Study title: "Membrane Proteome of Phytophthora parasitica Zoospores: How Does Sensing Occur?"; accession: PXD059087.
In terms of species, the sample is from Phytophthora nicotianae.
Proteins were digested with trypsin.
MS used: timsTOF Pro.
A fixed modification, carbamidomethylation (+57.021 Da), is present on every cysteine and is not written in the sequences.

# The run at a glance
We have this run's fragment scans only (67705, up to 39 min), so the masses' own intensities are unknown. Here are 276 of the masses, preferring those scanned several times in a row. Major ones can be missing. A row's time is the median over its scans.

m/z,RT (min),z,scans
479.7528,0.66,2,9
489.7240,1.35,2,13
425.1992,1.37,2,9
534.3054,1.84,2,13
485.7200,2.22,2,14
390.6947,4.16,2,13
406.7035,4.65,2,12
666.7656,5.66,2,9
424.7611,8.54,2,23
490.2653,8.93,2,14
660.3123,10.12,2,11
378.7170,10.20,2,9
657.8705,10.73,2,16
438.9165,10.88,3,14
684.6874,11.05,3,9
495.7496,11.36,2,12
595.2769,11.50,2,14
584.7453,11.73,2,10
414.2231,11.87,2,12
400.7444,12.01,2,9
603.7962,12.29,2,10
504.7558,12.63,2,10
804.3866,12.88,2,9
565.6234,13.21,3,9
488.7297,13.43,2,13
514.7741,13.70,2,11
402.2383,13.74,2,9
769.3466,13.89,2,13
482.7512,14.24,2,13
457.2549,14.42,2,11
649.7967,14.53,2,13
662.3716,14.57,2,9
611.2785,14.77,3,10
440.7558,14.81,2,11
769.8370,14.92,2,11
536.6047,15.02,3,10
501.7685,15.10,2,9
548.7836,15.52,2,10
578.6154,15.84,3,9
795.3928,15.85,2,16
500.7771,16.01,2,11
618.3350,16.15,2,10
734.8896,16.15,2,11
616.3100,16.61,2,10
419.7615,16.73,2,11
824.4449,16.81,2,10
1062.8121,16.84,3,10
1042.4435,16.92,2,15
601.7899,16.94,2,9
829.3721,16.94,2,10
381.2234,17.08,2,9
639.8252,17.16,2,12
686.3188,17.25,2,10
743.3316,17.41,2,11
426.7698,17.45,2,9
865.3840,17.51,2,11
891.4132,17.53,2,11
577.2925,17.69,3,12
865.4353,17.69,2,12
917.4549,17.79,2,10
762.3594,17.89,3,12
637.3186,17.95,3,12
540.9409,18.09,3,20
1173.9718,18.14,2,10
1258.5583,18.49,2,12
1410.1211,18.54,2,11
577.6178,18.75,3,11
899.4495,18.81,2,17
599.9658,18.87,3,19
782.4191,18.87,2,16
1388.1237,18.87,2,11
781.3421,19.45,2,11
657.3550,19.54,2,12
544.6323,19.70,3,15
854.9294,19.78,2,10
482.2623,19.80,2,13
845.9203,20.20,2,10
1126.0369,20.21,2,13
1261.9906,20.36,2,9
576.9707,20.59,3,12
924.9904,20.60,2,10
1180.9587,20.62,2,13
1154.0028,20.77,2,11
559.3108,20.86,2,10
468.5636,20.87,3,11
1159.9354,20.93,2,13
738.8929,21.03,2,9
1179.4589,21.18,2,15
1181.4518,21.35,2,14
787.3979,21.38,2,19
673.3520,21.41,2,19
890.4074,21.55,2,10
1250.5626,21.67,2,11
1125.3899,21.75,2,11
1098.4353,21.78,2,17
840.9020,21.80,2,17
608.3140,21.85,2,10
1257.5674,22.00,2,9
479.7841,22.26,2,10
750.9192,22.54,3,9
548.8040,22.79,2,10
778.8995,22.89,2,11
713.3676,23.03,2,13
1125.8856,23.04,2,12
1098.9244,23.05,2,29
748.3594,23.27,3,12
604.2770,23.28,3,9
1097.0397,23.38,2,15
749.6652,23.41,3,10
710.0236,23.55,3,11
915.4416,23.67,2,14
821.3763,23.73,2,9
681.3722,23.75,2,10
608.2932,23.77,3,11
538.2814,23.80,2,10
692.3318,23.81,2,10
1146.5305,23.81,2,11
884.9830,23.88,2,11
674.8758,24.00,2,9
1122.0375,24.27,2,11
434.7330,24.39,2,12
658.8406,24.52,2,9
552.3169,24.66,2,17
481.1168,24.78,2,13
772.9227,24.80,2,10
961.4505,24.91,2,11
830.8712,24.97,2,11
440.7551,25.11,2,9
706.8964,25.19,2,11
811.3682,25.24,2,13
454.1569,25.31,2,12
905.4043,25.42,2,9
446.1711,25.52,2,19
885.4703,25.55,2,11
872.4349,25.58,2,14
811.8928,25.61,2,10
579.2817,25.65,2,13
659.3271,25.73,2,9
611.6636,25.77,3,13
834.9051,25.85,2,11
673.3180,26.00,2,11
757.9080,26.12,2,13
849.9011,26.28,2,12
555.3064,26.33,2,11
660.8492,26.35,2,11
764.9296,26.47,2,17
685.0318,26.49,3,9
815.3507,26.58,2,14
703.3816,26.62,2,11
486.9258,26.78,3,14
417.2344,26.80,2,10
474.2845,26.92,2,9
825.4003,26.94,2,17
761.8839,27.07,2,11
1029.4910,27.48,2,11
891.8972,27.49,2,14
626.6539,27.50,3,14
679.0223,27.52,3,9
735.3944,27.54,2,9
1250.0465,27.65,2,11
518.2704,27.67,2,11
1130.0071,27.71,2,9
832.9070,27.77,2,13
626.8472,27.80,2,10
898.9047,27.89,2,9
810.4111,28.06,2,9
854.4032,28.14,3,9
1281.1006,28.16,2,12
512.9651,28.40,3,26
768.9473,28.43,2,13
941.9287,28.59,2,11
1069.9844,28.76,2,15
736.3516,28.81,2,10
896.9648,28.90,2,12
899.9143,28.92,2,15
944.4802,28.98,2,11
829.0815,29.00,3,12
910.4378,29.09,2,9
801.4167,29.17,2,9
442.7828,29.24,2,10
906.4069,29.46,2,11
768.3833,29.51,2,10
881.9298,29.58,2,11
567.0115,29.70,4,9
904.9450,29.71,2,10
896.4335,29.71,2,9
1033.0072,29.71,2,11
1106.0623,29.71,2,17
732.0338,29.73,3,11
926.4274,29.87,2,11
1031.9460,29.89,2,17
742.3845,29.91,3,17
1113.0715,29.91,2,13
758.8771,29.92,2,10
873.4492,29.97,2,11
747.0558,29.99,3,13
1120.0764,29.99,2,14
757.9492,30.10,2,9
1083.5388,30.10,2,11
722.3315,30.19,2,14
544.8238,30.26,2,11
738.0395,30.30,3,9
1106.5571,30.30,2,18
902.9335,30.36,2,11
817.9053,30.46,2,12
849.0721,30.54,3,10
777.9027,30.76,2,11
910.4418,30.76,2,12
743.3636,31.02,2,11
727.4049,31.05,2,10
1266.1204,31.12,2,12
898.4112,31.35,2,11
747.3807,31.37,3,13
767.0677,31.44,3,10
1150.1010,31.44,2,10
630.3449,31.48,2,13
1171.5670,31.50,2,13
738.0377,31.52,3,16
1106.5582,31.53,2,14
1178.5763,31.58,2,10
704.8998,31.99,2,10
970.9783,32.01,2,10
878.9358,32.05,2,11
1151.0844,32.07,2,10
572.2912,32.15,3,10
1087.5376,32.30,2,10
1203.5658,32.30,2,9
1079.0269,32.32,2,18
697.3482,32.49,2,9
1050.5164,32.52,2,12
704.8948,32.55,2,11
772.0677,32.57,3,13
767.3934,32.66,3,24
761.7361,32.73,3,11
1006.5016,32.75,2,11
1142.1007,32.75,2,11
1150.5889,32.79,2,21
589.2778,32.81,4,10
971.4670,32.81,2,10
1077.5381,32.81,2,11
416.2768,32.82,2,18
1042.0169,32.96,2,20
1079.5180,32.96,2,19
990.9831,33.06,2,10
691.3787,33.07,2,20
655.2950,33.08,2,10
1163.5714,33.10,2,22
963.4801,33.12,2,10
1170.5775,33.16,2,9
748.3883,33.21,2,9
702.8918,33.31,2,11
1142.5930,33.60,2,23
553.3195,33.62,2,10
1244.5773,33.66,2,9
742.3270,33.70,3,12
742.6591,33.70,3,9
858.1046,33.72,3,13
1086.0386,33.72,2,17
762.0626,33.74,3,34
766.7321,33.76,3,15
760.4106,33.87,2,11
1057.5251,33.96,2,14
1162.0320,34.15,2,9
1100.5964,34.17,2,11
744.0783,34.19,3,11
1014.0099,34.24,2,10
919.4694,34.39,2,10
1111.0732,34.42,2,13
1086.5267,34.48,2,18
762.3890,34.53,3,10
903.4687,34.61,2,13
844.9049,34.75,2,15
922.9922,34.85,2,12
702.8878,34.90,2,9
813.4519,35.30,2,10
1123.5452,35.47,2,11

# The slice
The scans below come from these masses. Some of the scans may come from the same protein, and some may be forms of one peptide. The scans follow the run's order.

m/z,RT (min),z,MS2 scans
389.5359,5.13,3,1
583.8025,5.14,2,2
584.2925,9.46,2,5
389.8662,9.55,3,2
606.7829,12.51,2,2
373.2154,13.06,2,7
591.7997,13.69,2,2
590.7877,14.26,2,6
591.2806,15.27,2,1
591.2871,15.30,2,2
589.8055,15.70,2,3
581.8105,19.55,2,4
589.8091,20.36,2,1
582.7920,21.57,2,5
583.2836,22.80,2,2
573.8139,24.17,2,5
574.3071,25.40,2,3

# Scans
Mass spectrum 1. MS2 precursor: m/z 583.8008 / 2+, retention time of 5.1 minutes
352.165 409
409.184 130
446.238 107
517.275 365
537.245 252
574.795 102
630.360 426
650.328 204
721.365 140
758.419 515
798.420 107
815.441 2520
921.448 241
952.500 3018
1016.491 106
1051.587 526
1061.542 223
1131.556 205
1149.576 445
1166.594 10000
Ions assigned:
mz,ion
352.165,b3
409.184,b4
446.238,y4
517.275,y5
537.245,b5
574.795,p-H2O²⁺
630.360,y6
650.328,b6
721.365,b7
758.419,y7
798.420,y8-NH3
815.441,y8
921.448,b9
952.500,y9
1166.594,p
Plausible peptides:
1. DVHGQIAAEAR (very strong, 99%)

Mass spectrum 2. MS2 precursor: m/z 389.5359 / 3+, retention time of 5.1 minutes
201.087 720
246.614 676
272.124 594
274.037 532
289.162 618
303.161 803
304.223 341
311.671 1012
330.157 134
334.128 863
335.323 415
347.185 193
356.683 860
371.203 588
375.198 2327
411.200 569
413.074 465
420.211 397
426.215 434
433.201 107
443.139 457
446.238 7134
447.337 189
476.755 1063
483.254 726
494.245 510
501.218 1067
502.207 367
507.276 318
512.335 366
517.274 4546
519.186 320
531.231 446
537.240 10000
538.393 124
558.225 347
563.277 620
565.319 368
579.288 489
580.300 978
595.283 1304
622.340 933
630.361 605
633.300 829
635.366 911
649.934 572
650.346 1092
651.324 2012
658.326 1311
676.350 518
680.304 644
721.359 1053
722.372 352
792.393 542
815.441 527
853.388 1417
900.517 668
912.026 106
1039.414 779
The same neutral mass as scan 1, in a different charge state and at about the same time. The peaks in common include that scan's b5, b7, y4, y5, y6 and y8.
Ions assigned:
mz,ion
201.087,internal AE
272.124,internal AAE
371.203,y7-NH3²⁺
375.198,y3
446.238,y4
476.755,y9²⁺
517.274,y5
537.240,b5
630.361,y6
633.300,b6-NH3
721.359,b7
792.393,b8
815.441,y8
Plausible peptides:
1. DVHGQIAAEAR (very strong, 99%)

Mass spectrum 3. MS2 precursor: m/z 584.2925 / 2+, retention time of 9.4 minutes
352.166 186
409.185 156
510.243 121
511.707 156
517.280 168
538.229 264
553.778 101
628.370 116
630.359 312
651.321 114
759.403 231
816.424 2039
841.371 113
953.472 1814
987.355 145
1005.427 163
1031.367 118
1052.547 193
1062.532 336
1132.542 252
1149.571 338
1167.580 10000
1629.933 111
Relative to scan 1, this peptide measures about 0.98 Da heavier. The peaks in common include that scan's b3, b4, y5 and y6. Shifted by that mass: scan 1's b5 to 538.229, b6 to 651.321, y7 to 759.403, y8 to 816.424, y9 to 953.472.
Ions assigned:
mz,ion
352.166,b3
409.185,b4
517.280,y5
538.229,b5
630.359,y6
651.321,b6
759.403,y7
816.424,y8
953.472,y9
1052.547,y10
1167.580,p
Plausible peptides:
1. DVHGQ(deam)IAAEAR (very strong, 99%)

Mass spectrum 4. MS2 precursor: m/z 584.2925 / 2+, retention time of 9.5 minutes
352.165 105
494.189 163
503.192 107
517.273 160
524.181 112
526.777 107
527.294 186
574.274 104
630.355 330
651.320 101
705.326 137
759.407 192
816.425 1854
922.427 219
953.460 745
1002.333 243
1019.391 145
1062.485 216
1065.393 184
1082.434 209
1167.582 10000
The same precursor as scan 3 and at about the same time. The peaks in common include that scan's b3, b6, y5, y6, y7 and y8.
Ions assigned:
mz,ion
352.165,b3
517.273,y5
526.777,y10²⁺
630.355,y6
651.320,b6
705.326,b7-NH3
759.407,y7
816.425,y8
922.427,b9
1167.582,p
Plausible peptides:
1. DVHGQ(deam)IAAEAR (very strong, 99%)

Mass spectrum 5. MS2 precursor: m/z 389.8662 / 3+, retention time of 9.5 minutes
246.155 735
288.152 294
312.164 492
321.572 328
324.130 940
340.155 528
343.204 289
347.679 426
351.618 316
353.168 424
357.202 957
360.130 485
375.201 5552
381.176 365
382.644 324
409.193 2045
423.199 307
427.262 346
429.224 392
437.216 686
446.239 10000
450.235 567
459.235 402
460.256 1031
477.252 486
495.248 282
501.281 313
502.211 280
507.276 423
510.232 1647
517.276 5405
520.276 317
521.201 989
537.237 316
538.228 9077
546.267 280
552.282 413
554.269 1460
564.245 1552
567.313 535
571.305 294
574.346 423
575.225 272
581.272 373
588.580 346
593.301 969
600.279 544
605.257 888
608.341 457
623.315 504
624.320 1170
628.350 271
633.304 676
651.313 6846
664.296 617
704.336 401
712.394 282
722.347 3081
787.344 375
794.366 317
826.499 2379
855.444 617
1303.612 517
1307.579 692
The same neutral mass as scan 3, in a different charge state and at about the same time. Shared peaks include that scan's b5, b6 and y5.
Ions assigned:
mz,ion
246.155,y2
324.130,internal HGQ(deam)
353.168,b7-NH3²⁺
375.201,y3
423.199,internal VHGQ(deam)
437.216,internal HGQ(deam)I
446.239,y4
510.232,a5
517.276,y5
521.201,b5-NH3
538.228,b5
623.315,a6
633.304,b6-H2O
651.313,b6
704.336,b7-H2O
722.347,b7
Plausible peptides:
1. DVHGQ(deam)IAAEAR (very strong, 98%)

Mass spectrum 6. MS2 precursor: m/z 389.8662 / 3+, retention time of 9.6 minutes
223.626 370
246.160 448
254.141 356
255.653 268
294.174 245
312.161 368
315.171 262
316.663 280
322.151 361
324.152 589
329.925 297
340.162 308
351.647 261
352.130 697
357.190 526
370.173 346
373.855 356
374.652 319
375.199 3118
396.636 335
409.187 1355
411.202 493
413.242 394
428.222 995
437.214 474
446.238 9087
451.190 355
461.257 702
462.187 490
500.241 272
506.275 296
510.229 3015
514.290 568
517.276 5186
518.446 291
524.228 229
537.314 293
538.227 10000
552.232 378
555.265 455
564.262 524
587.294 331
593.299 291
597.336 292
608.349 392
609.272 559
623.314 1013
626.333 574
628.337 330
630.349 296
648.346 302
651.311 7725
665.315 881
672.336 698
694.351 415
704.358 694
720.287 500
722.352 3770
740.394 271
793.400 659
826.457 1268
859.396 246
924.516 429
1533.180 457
The same precursor as scan 5 and at about the same time. Shared peaks include that scan's b5, b6, b7, y2, y3, y4 and y5.
Ions assigned:
mz,ion
223.626,y4²⁺
246.160,y2
357.190,y3-H2O
375.199,y3
409.187,b4
428.222,y4-H2O
437.214,internal HGQ(deam)I
446.238,y4
500.241,y5-NH3
517.276,y5
538.227,b5
623.314,a6
630.349,y6
651.311,b6
694.351,a7
722.352,b7
793.400,b8
Plausible peptides:
1. DVHGQ(deam)IAAEAR (very strong, 99%)

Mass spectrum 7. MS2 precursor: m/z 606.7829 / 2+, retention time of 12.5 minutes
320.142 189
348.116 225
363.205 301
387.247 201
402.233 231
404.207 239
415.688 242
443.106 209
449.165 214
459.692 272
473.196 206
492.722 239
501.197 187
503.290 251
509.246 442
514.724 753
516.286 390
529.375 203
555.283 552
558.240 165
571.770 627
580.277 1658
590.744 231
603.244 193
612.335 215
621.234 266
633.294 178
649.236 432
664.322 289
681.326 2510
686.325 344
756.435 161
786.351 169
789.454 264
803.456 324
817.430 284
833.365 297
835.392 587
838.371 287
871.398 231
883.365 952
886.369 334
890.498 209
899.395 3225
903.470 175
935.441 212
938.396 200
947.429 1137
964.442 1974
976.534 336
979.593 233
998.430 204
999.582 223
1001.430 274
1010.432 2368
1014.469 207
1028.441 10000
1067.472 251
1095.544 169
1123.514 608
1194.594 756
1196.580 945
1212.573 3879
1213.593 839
Ions assigned:
mz,ion
509.246,y4
514.724,y8²⁺
580.277,y5
633.294,b5
681.326,y6
686.325,b6-H2O
899.395,y7
938.396,b8
964.442,y8-CH4SO
1010.432,y8-H2O
1028.441,y8
1123.514,y9-H2O
Plausible peptides:
1. AIEW(diox)TAM(ox)SQK (strong, 90%)

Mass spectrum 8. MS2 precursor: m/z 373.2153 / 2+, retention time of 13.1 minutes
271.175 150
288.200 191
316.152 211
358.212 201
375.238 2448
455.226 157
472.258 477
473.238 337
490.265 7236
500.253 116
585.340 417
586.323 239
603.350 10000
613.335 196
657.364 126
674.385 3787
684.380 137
Ions assigned:
mz,ion
271.175,y2-NH3
316.152,internal LDS
358.212,y3-NH3
375.238,y3
472.258,y4-H2O
473.238,y4-NH3
490.265,y4
585.340,y5-H2O
586.323,y5-NH3
603.350,y5
657.364,y6-NH3
674.385,y6
Plausible peptides:
1. AALDSLR (very strong, 99%)

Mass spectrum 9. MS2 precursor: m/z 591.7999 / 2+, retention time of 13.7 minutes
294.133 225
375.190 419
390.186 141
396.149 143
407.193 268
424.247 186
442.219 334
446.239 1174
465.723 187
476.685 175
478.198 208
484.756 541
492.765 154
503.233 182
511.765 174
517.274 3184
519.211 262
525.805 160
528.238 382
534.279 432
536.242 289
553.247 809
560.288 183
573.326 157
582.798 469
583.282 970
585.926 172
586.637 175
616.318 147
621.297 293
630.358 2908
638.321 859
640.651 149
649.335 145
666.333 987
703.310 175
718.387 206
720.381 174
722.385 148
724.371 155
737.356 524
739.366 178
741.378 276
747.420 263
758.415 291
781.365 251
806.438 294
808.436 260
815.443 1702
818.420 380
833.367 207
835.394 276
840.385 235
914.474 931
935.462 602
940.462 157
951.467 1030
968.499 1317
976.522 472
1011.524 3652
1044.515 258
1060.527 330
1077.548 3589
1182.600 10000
Compared with scan 1, the neutral mass is about 16.00 Da heavier. Recurring here: that scan's y4, y5, y6, y7 and y8. Moved by the same mass: that scan's b5 to 553.247, b6 to 666.333, b7 to 737.356, y9 to 968.499.
Ions assigned:
mz,ion
446.239,y4
484.756,y9²⁺
517.274,y5
534.279,y10²⁺
553.247,b5
582.798,p-H2O²⁺
583.282,p-NH3²⁺
630.358,y6
666.333,b6
737.356,b7
741.378,y7-NH3
758.415,y7
815.443,y8
951.467,y9-NH3
968.499,y9
1182.600,p
Plausible peptides:
1. DVH(ox)GQIAAEAR (strong, 90%)

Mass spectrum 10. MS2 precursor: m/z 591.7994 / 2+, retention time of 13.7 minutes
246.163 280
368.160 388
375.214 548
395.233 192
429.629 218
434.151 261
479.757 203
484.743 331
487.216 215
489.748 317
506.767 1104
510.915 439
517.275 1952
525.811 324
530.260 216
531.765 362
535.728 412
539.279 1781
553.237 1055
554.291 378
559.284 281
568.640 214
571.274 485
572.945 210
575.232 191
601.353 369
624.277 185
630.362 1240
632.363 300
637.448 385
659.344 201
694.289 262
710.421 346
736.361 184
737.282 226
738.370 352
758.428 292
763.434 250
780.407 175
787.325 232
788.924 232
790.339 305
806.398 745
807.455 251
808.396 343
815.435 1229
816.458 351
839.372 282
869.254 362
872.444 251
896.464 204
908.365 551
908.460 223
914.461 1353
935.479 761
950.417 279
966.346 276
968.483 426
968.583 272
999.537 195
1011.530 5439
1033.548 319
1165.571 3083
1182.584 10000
The same precursor as scan 9 and at about the same time. Shared peaks include scan 9's b5, y5, y6, y7, y8 and y9.
Ions assigned:
mz,ion
368.160,b3
484.743,y9²⁺
517.275,y5
553.237,b5
630.362,y6
758.428,y7
808.396,b8
815.435,y8
968.483,y9
1182.584,p
Plausible peptides:
1. DVH(ox)GQIAAEAR (strong, 90%)

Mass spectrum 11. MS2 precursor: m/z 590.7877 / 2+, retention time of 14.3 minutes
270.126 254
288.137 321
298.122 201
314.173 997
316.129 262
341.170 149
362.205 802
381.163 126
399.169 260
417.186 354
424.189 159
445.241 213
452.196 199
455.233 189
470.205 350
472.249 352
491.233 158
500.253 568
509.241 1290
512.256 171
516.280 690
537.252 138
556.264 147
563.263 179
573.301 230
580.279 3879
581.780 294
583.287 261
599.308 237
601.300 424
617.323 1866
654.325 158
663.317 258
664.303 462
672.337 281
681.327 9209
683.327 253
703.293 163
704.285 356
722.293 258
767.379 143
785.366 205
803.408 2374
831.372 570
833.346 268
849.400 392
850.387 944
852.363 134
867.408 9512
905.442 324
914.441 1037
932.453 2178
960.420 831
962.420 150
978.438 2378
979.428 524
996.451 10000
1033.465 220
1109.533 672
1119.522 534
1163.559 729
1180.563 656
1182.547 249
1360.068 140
Relative to scan 7, the neutral mass is about 31.99 Da lighter. The peaks in common include scan 7's y4, y5 and y6. Shifted by that mass: that scan's b5 to 601.300, y7 to 867.408, y8 to 996.451.
Ions assigned:
mz,ion
270.126,internal WT-H2O
288.137,internal WT
298.122,internal EW-H2O
314.173,b3
316.129,internal EW
341.170,y6²⁺
362.205,y3
445.241,y4-CH4SO
491.233,y4-H2O
500.253,b4
509.241,y4
516.280,y5-CH4SO
580.279,y5
581.780,p-H2O²⁺
583.287,b5-H2O
601.300,b5
654.325,b6-H2O
663.317,y6-H2O
664.303,y6-NH3
672.337,b6
681.327,y6
803.408,y7-CH4SO
849.400,y7-H2O
850.387,y7-NH3
867.408,y7
932.453,y8-CH4SO
978.438,y8-H2O
979.428,y8-NH3
996.451,y8
1109.533,y9
Plausible peptides:
1. AIEWTAM(ox)SQK (very strong, 99%)

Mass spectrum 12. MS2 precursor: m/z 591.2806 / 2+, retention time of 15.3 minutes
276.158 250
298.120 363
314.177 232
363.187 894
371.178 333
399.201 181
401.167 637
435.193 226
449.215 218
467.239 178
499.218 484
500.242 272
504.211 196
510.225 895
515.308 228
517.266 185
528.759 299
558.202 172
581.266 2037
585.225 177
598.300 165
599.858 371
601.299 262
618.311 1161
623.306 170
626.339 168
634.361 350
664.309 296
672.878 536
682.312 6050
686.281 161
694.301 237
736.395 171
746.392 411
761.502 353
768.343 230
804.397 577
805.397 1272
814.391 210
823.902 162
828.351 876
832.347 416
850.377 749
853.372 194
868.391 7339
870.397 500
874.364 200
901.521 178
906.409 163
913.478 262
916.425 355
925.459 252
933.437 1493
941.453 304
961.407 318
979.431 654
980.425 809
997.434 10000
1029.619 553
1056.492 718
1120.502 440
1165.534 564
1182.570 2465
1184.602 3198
Compared with scan 11, the neutral mass is about 0.99 Da heavier. The peaks in common include scan 11's b3, b4 and b5. Shifted by that mass: scan 11's y3 to 363.187, y4 to 510.225, y5 to 581.266, y6 to 682.312, y7 to 868.391.
Ions assigned:
mz,ion
276.158,y2
314.177,b3
363.187,y3
499.218,y8²⁺
500.242,b4
510.225,y4
517.266,y5-CH4SO
581.266,y5
601.299,b5
618.311,y6-CH4SO
664.309,y6-H2O
682.312,y6
804.397,y7-CH4SO
850.377,y7-H2O
868.391,y7
906.409,b8
933.437,y8-CH4SO
979.431,y8-H2O
997.434,y8
Plausible peptides:
1. AIEWTAM(ox)SQ(deam)K (very strong, 99%)

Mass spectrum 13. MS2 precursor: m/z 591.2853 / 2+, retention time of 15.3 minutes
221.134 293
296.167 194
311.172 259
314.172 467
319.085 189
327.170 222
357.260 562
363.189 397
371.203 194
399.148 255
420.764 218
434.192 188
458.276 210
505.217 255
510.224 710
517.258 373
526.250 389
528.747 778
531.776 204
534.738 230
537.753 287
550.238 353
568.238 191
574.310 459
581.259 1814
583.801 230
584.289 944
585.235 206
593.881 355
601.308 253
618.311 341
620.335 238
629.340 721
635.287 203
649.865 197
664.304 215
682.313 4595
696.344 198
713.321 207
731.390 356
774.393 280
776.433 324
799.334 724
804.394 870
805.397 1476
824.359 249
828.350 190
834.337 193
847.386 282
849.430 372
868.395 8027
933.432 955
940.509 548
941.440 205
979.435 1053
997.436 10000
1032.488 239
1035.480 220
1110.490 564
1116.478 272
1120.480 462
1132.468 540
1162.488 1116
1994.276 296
The same precursor as scan 12 and at about the same time. Shared peaks include scan 12's b3, b5, y3, y4, y5, y6, y7 and y8.
Ions assigned:
mz,ion
296.167,b3-H2O
314.172,b3
363.189,y3
510.224,y4
581.259,y5
601.308,b5
618.311,y6-CH4SO
664.304,y6-H2O
682.313,y6
804.394,y7-CH4SO
868.395,y7
933.432,y8-CH4SO
979.435,y8-H2O
997.436,y8
Plausible peptides:
1. AIEWTAM(ox)SQ(deam)K (very strong, 98%)

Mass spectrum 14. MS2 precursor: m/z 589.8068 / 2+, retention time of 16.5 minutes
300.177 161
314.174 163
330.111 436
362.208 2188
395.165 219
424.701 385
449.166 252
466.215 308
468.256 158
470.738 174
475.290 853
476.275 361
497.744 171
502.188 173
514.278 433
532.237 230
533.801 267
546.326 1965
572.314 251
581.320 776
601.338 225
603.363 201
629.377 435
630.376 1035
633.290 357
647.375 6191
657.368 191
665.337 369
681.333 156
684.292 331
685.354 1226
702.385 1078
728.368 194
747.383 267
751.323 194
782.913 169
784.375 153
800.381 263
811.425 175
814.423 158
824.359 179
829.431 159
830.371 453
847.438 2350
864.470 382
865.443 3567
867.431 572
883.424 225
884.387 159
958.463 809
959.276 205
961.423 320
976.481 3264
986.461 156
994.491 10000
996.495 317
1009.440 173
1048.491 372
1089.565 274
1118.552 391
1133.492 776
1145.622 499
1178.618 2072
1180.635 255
Ions assigned:
mz,ion
314.174,b3
362.208,y3
449.166,internal EW(diox)T
475.290,y4
497.744,y8²⁺
532.237,b4
546.326,y5
633.290,b5
647.375,y6
847.438,y7-H2O
865.443,y7
976.481,y8-H2O
994.491,y8
1089.565,y9-H2O
Plausible peptides:
1. AIEW(diox)TAISQK (strong, 90%)

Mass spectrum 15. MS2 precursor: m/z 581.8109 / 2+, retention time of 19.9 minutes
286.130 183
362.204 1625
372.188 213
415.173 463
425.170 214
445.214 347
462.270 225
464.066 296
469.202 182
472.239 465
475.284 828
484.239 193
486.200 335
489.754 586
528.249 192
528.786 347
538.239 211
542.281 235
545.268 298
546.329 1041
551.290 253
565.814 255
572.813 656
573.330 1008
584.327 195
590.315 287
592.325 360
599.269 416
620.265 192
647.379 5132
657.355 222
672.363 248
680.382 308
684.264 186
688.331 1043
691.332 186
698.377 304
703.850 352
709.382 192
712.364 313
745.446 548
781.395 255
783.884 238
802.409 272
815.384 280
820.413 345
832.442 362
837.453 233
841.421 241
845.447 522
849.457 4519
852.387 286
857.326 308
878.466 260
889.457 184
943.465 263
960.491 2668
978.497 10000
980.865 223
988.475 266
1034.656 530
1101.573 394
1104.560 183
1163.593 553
Compared with scan 14, this peptide measures about 15.99 Da lighter. The peaks in common include that scan's y3, y4, y5 and y6. Shifted by that mass, divided by the ion's charge: that scan's y7 to 849.457, y8 to 978.497, y8²⁺ to 489.754.
Ions assigned:
mz,ion
362.204,y3
445.214,internal IEW(ox)
475.284,y4
489.754,y8²⁺
546.329,y5
572.813,p-H2O²⁺
647.379,y6
688.331,b6
832.442,y7-NH3
849.457,y7
960.491,y8-H2O
978.497,y8
Plausible peptides:
1. AIEW(ox)TAISQK (strong, 90%)

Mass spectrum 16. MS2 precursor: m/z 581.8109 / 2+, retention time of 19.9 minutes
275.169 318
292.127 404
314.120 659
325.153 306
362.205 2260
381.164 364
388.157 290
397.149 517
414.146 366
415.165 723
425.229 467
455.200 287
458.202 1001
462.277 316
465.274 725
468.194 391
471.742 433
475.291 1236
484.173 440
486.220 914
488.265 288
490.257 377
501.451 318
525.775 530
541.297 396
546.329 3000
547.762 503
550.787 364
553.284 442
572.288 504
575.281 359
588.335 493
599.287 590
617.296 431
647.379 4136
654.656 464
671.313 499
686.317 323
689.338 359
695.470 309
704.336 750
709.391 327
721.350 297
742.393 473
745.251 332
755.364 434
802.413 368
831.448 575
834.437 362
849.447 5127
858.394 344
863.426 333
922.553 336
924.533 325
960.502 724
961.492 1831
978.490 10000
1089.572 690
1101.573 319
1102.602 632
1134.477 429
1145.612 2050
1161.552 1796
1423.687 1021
Same precursor as scan 15 and at about the same time. Shared peaks include that scan's y3, y4, y5, y6, y7 and y8.
Ions assigned:
mz,ion
275.169,y2
362.205,y3
425.229,y7²⁺
475.291,y4
546.329,y5
599.287,b5-H2O
617.296,b5
647.379,y6
831.448,y7-H2O
849.447,y7
978.490,y8
Plausible peptides:
1. AIEW(ox)TAISQK (strong, 90%)

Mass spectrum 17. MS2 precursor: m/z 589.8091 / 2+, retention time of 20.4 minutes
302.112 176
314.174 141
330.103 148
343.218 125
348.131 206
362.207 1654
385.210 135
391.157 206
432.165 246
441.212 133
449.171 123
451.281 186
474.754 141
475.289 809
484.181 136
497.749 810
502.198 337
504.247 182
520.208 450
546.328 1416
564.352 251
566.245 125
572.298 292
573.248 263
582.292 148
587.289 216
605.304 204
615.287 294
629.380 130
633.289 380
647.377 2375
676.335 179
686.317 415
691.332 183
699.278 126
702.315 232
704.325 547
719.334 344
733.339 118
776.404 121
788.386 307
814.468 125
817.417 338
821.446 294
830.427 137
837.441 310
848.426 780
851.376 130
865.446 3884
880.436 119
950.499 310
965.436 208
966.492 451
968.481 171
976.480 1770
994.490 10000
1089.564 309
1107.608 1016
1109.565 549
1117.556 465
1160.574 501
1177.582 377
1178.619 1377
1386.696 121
Same precursor as scan 14, but 4 min later. Recurring here: scan 14's b5, y3, y4, y5, y6, y7, y8 and y8²⁺.
Ions assigned:
mz,ion
314.174,b3
362.207,y3
449.171,internal EW(diox)T
475.289,y4
497.749,y8²⁺
504.247,internal W(diox)TAI
520.208,internal EW(diox)TA
546.328,y5
615.287,b5-H2O
633.289,b5
647.377,y6
676.335,a6
686.317,b6-H2O
704.325,b6
817.417,b7
848.426,y7-NH3
865.446,y7
976.480,y8-H2O
994.490,y8
1089.564,y9-H2O
1178.619,p
Plausible peptides:
1. AIEW(diox)TAISQK (strong, 90%)

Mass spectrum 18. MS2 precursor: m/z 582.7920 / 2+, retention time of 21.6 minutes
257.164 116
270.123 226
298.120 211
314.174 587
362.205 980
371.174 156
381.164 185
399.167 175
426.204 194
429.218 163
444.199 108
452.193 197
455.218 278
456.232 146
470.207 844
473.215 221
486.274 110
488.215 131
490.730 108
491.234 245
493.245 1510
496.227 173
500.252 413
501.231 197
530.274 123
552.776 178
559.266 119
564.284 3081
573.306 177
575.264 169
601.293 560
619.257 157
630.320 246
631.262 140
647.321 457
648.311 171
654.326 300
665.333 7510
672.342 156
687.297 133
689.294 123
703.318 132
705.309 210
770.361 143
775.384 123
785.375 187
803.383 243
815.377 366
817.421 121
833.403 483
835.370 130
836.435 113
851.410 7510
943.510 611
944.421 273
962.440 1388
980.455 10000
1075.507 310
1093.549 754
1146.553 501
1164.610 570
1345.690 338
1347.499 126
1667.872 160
Compared with scan 11, this peptide measures about 15.99 Da lighter. Shared peaks include that scan's b3, b4, b5, b6 and y3. Shifted by that mass: scan 11's y4 to 493.245, y5 to 564.284, y6 to 665.333, y7 to 851.410, y8 to 980.455.
Ions assigned:
mz,ion
257.164,y2-H2O
314.174,b3
362.205,y3
426.204,y7²⁺
429.218,internal IEW
488.215,internal EWTA
490.730,y8²⁺
493.245,y4
500.252,b4
564.284,y5
573.306,a5
601.293,b5
647.321,y6-H2O
648.311,y6-NH3
654.326,b6-H2O
665.333,y6
672.342,b6
775.384,a7
785.375,b7-H2O
803.383,b7
833.403,y7-H2O
851.410,y7
962.440,y8-H2O
980.455,y8
1093.549,y9
Plausible peptides:
1. AIEWTAMSQK (very strong, 99%)

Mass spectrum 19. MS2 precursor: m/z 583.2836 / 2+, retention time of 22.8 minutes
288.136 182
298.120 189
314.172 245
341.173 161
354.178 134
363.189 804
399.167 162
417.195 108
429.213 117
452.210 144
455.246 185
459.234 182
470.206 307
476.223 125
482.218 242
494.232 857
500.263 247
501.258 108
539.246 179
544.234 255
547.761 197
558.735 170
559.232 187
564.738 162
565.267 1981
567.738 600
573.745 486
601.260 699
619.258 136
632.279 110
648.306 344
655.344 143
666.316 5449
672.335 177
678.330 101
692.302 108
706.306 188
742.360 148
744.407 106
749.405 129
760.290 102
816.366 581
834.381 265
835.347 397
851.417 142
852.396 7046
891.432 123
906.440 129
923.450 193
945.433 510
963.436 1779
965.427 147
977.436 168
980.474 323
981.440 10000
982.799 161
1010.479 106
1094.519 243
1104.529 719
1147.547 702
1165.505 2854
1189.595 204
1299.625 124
Compared with scan 18, the neutral mass is about 0.98 Da heavier. Shared peaks include scan 18's b3 and b6. Shifted by that mass: that scan's y3 to 363.189, y4 to 494.232, y5 to 565.267, y6 to 666.316, y7 to 852.396.
Ions assigned:
mz,ion
288.136,internal WT
314.172,b3
363.189,y3
429.213,internal IEW
476.223,y4-H2O
482.218,y8-H2O²⁺
494.232,y4
547.761,y9²⁺
565.267,y5
648.306,y6-H2O
666.316,y6
672.335,b6
834.381,y7-H2O
852.396,y7
963.436,y8-H2O
981.440,y8
1094.519,y9
Plausible peptides:
1. AIEWTAMSQ(deam)K (very strong, 98%)

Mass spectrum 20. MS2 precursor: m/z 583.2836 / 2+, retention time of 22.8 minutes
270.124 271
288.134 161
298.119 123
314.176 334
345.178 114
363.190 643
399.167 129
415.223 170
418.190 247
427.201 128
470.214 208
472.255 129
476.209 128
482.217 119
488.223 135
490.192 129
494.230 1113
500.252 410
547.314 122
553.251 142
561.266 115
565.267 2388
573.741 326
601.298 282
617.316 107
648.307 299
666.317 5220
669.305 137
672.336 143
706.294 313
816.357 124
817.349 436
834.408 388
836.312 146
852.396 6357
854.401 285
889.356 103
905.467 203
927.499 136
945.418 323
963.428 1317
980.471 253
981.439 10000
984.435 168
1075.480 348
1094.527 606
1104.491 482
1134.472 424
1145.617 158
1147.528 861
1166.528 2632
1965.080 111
Same precursor as scan 19 and at about the same time. The peaks in common include scan 19's b6, y3, y4, y5, y6, y7, y8 and y9.
Ions assigned:
mz,ion
270.124,internal WT-H2O
288.134,internal WT
314.176,b3
345.178,y3-H2O
363.190,y3
418.190,y7-NH3²⁺
472.255,a4
482.217,y8-H2O²⁺
494.230,y4
500.252,b4
565.267,y5
601.298,b5
648.307,y6-H2O
666.317,y6
672.336,b6
852.396,y7
963.428,y8-H2O
981.439,y8
1094.527,y9
Plausible peptides:
1. AIEWTAMSQ(deam)K (very strong, 98%)

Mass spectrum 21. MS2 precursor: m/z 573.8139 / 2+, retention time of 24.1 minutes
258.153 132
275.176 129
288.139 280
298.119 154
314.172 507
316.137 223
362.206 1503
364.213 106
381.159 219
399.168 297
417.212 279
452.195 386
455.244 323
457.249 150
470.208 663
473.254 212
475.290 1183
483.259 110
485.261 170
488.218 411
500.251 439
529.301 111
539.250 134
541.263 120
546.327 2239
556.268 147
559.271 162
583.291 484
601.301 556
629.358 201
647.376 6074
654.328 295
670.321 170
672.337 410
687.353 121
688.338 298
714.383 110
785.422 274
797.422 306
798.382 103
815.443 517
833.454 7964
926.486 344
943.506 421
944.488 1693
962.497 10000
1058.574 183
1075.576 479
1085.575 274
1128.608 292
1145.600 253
Compared with scan 15, this peptide measures about 15.99 Da lighter. The peaks in common include scan 15's y3, y4, y5 and y6. Moved by the same mass: that scan's b6 to 672.337, y7 to 833.454, y8 to 962.497.
Ions assigned:
mz,ion
275.176,y2
314.172,b3
362.206,y3
475.290,y4
488.218,internal EWTA
500.251,b4
529.301,y5-NH3
546.327,y5
583.291,b5-H2O
601.301,b5
629.358,y6-H2O
647.376,y6
654.328,b6-H2O
672.337,b6
785.422,b7
815.443,y7-H2O
833.454,y7
944.488,y8-H2O
962.497,y8
1075.576,y9
Plausible peptides:
1. AIEWTAISQK (very strong, 99%)

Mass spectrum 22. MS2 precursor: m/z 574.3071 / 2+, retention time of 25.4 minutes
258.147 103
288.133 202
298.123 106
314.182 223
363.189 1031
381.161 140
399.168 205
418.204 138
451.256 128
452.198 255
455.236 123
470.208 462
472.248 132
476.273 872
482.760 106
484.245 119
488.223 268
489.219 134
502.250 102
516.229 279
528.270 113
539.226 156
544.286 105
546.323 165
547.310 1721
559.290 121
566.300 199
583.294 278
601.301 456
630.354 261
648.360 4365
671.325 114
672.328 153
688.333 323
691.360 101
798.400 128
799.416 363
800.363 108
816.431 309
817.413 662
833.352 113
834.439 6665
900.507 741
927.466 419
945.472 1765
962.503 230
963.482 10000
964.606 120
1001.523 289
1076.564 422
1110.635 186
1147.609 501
Relative to scan 21, the neutral mass is about 0.99 Da heavier. Recurring here: scan 21's b5. Shifted by that mass: that scan's y3 to 363.189, y4 to 476.273, y5 to 547.310, y6 to 648.360, y7 to 834.439.
Ions assigned:
mz,ion
258.147,y2-H2O
288.133,internal WT
363.189,y3
476.273,y4
547.310,y5
583.294,b5-H2O
601.301,b5
630.354,y6-H2O
648.360,y6
816.431,y7-H2O
817.413,y7-NH3
834.439,y7
945.472,y8-H2O
963.482,y8
1076.564,y9
1147.609,p
Plausible peptides:
1. AIEWTAISQ(deam)K (very strong, 98%)

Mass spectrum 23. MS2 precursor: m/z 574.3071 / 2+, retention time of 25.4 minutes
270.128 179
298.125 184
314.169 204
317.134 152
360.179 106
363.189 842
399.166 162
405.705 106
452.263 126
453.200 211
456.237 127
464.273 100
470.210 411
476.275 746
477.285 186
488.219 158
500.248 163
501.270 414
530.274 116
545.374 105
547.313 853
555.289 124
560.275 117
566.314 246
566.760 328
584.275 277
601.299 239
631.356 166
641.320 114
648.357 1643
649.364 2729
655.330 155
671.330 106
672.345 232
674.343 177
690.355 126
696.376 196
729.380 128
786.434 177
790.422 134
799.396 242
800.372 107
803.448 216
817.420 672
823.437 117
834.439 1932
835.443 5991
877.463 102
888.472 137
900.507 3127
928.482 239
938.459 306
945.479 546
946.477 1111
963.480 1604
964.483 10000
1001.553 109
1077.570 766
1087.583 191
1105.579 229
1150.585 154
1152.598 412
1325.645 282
Same precursor as scan 22 and at about the same time. Shared peaks include scan 22's b5, y3, y4, y5, y6, y7 and y8.
Ions assigned:
mz,ion
314.169,b3
363.189,y3
476.275,y4
488.219,internal EWTA
500.248,b4
530.274,y5-NH3
547.313,y5
601.299,b5
648.357,y6
672.345,b6
817.420,y7-NH3
834.439,y7
945.479,y8-H2O
963.480,y8
Plausible peptides:
1. AIEWTAISQ(deam)K (very strong, 98%)

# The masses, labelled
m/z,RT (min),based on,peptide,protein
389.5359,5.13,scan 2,DVHGQIAAEAR,Uncharacterized protein (W2IWL4)
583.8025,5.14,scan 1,DVHGQIAAEAR,Uncharacterized protein (W2IWL4)
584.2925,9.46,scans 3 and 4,DVHGQ(deam)IAAEAR,Uncharacterized protein (W2IWL4)
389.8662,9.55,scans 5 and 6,DVHGQ(deam)IAAEAR,Uncharacterized protein (W2IWL4)
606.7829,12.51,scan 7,AIEW(diox)TAM(ox)SQK,Uncharacterized protein (W2IWL4)
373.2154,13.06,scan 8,AALDSLR,Uncharacterized protein (W2IWL4)
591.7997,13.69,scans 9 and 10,DVH(ox)GQIAAEAR,Uncharacterized protein (W2IWL4)
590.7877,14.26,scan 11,AIEWTAM(ox)SQK,Uncharacterized protein (W2IWL4)
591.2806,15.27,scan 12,AIEWTAM(ox)SQ(deam)K,Uncharacterized protein (W2IWL4)
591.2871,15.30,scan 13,AIEWTAM(ox)SQ(deam)K,Uncharacterized protein (W2IWL4)
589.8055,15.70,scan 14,AIEW(diox)TAISQK,a variant or close relative of Uncharacterized protein (W2IWL4)
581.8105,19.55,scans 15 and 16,AIEW(ox)TAISQK,a variant or close relative of Uncharacterized protein (W2IWL4)
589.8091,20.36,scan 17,AIEW(diox)TAISQK,a variant or close relative of Uncharacterized protein (W2IWL4)
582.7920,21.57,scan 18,AIEWTAMSQK,Uncharacterized protein (W2IWL4)
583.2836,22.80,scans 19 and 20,AIEWTAMSQ(deam)K,Uncharacterized protein (W2IWL4)
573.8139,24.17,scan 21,AIEWTAISQK,a variant or close relative of Uncharacterized protein (W2IWL4)
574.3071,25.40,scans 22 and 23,AIEWTAISQ(deam)K,a variant or close relative of Uncharacterized protein (W2IWL4)

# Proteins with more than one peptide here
- Scans 1, 2, 3, 4, 5, 6, 7, 8, 9, 10, 11, 12, 13, 14, 15, 16, 17, 18, 19, 20, 21, 22 and 23: 4 peptides of Uncharacterized protein (L914_09889, W2IWL4) or of its close relatives.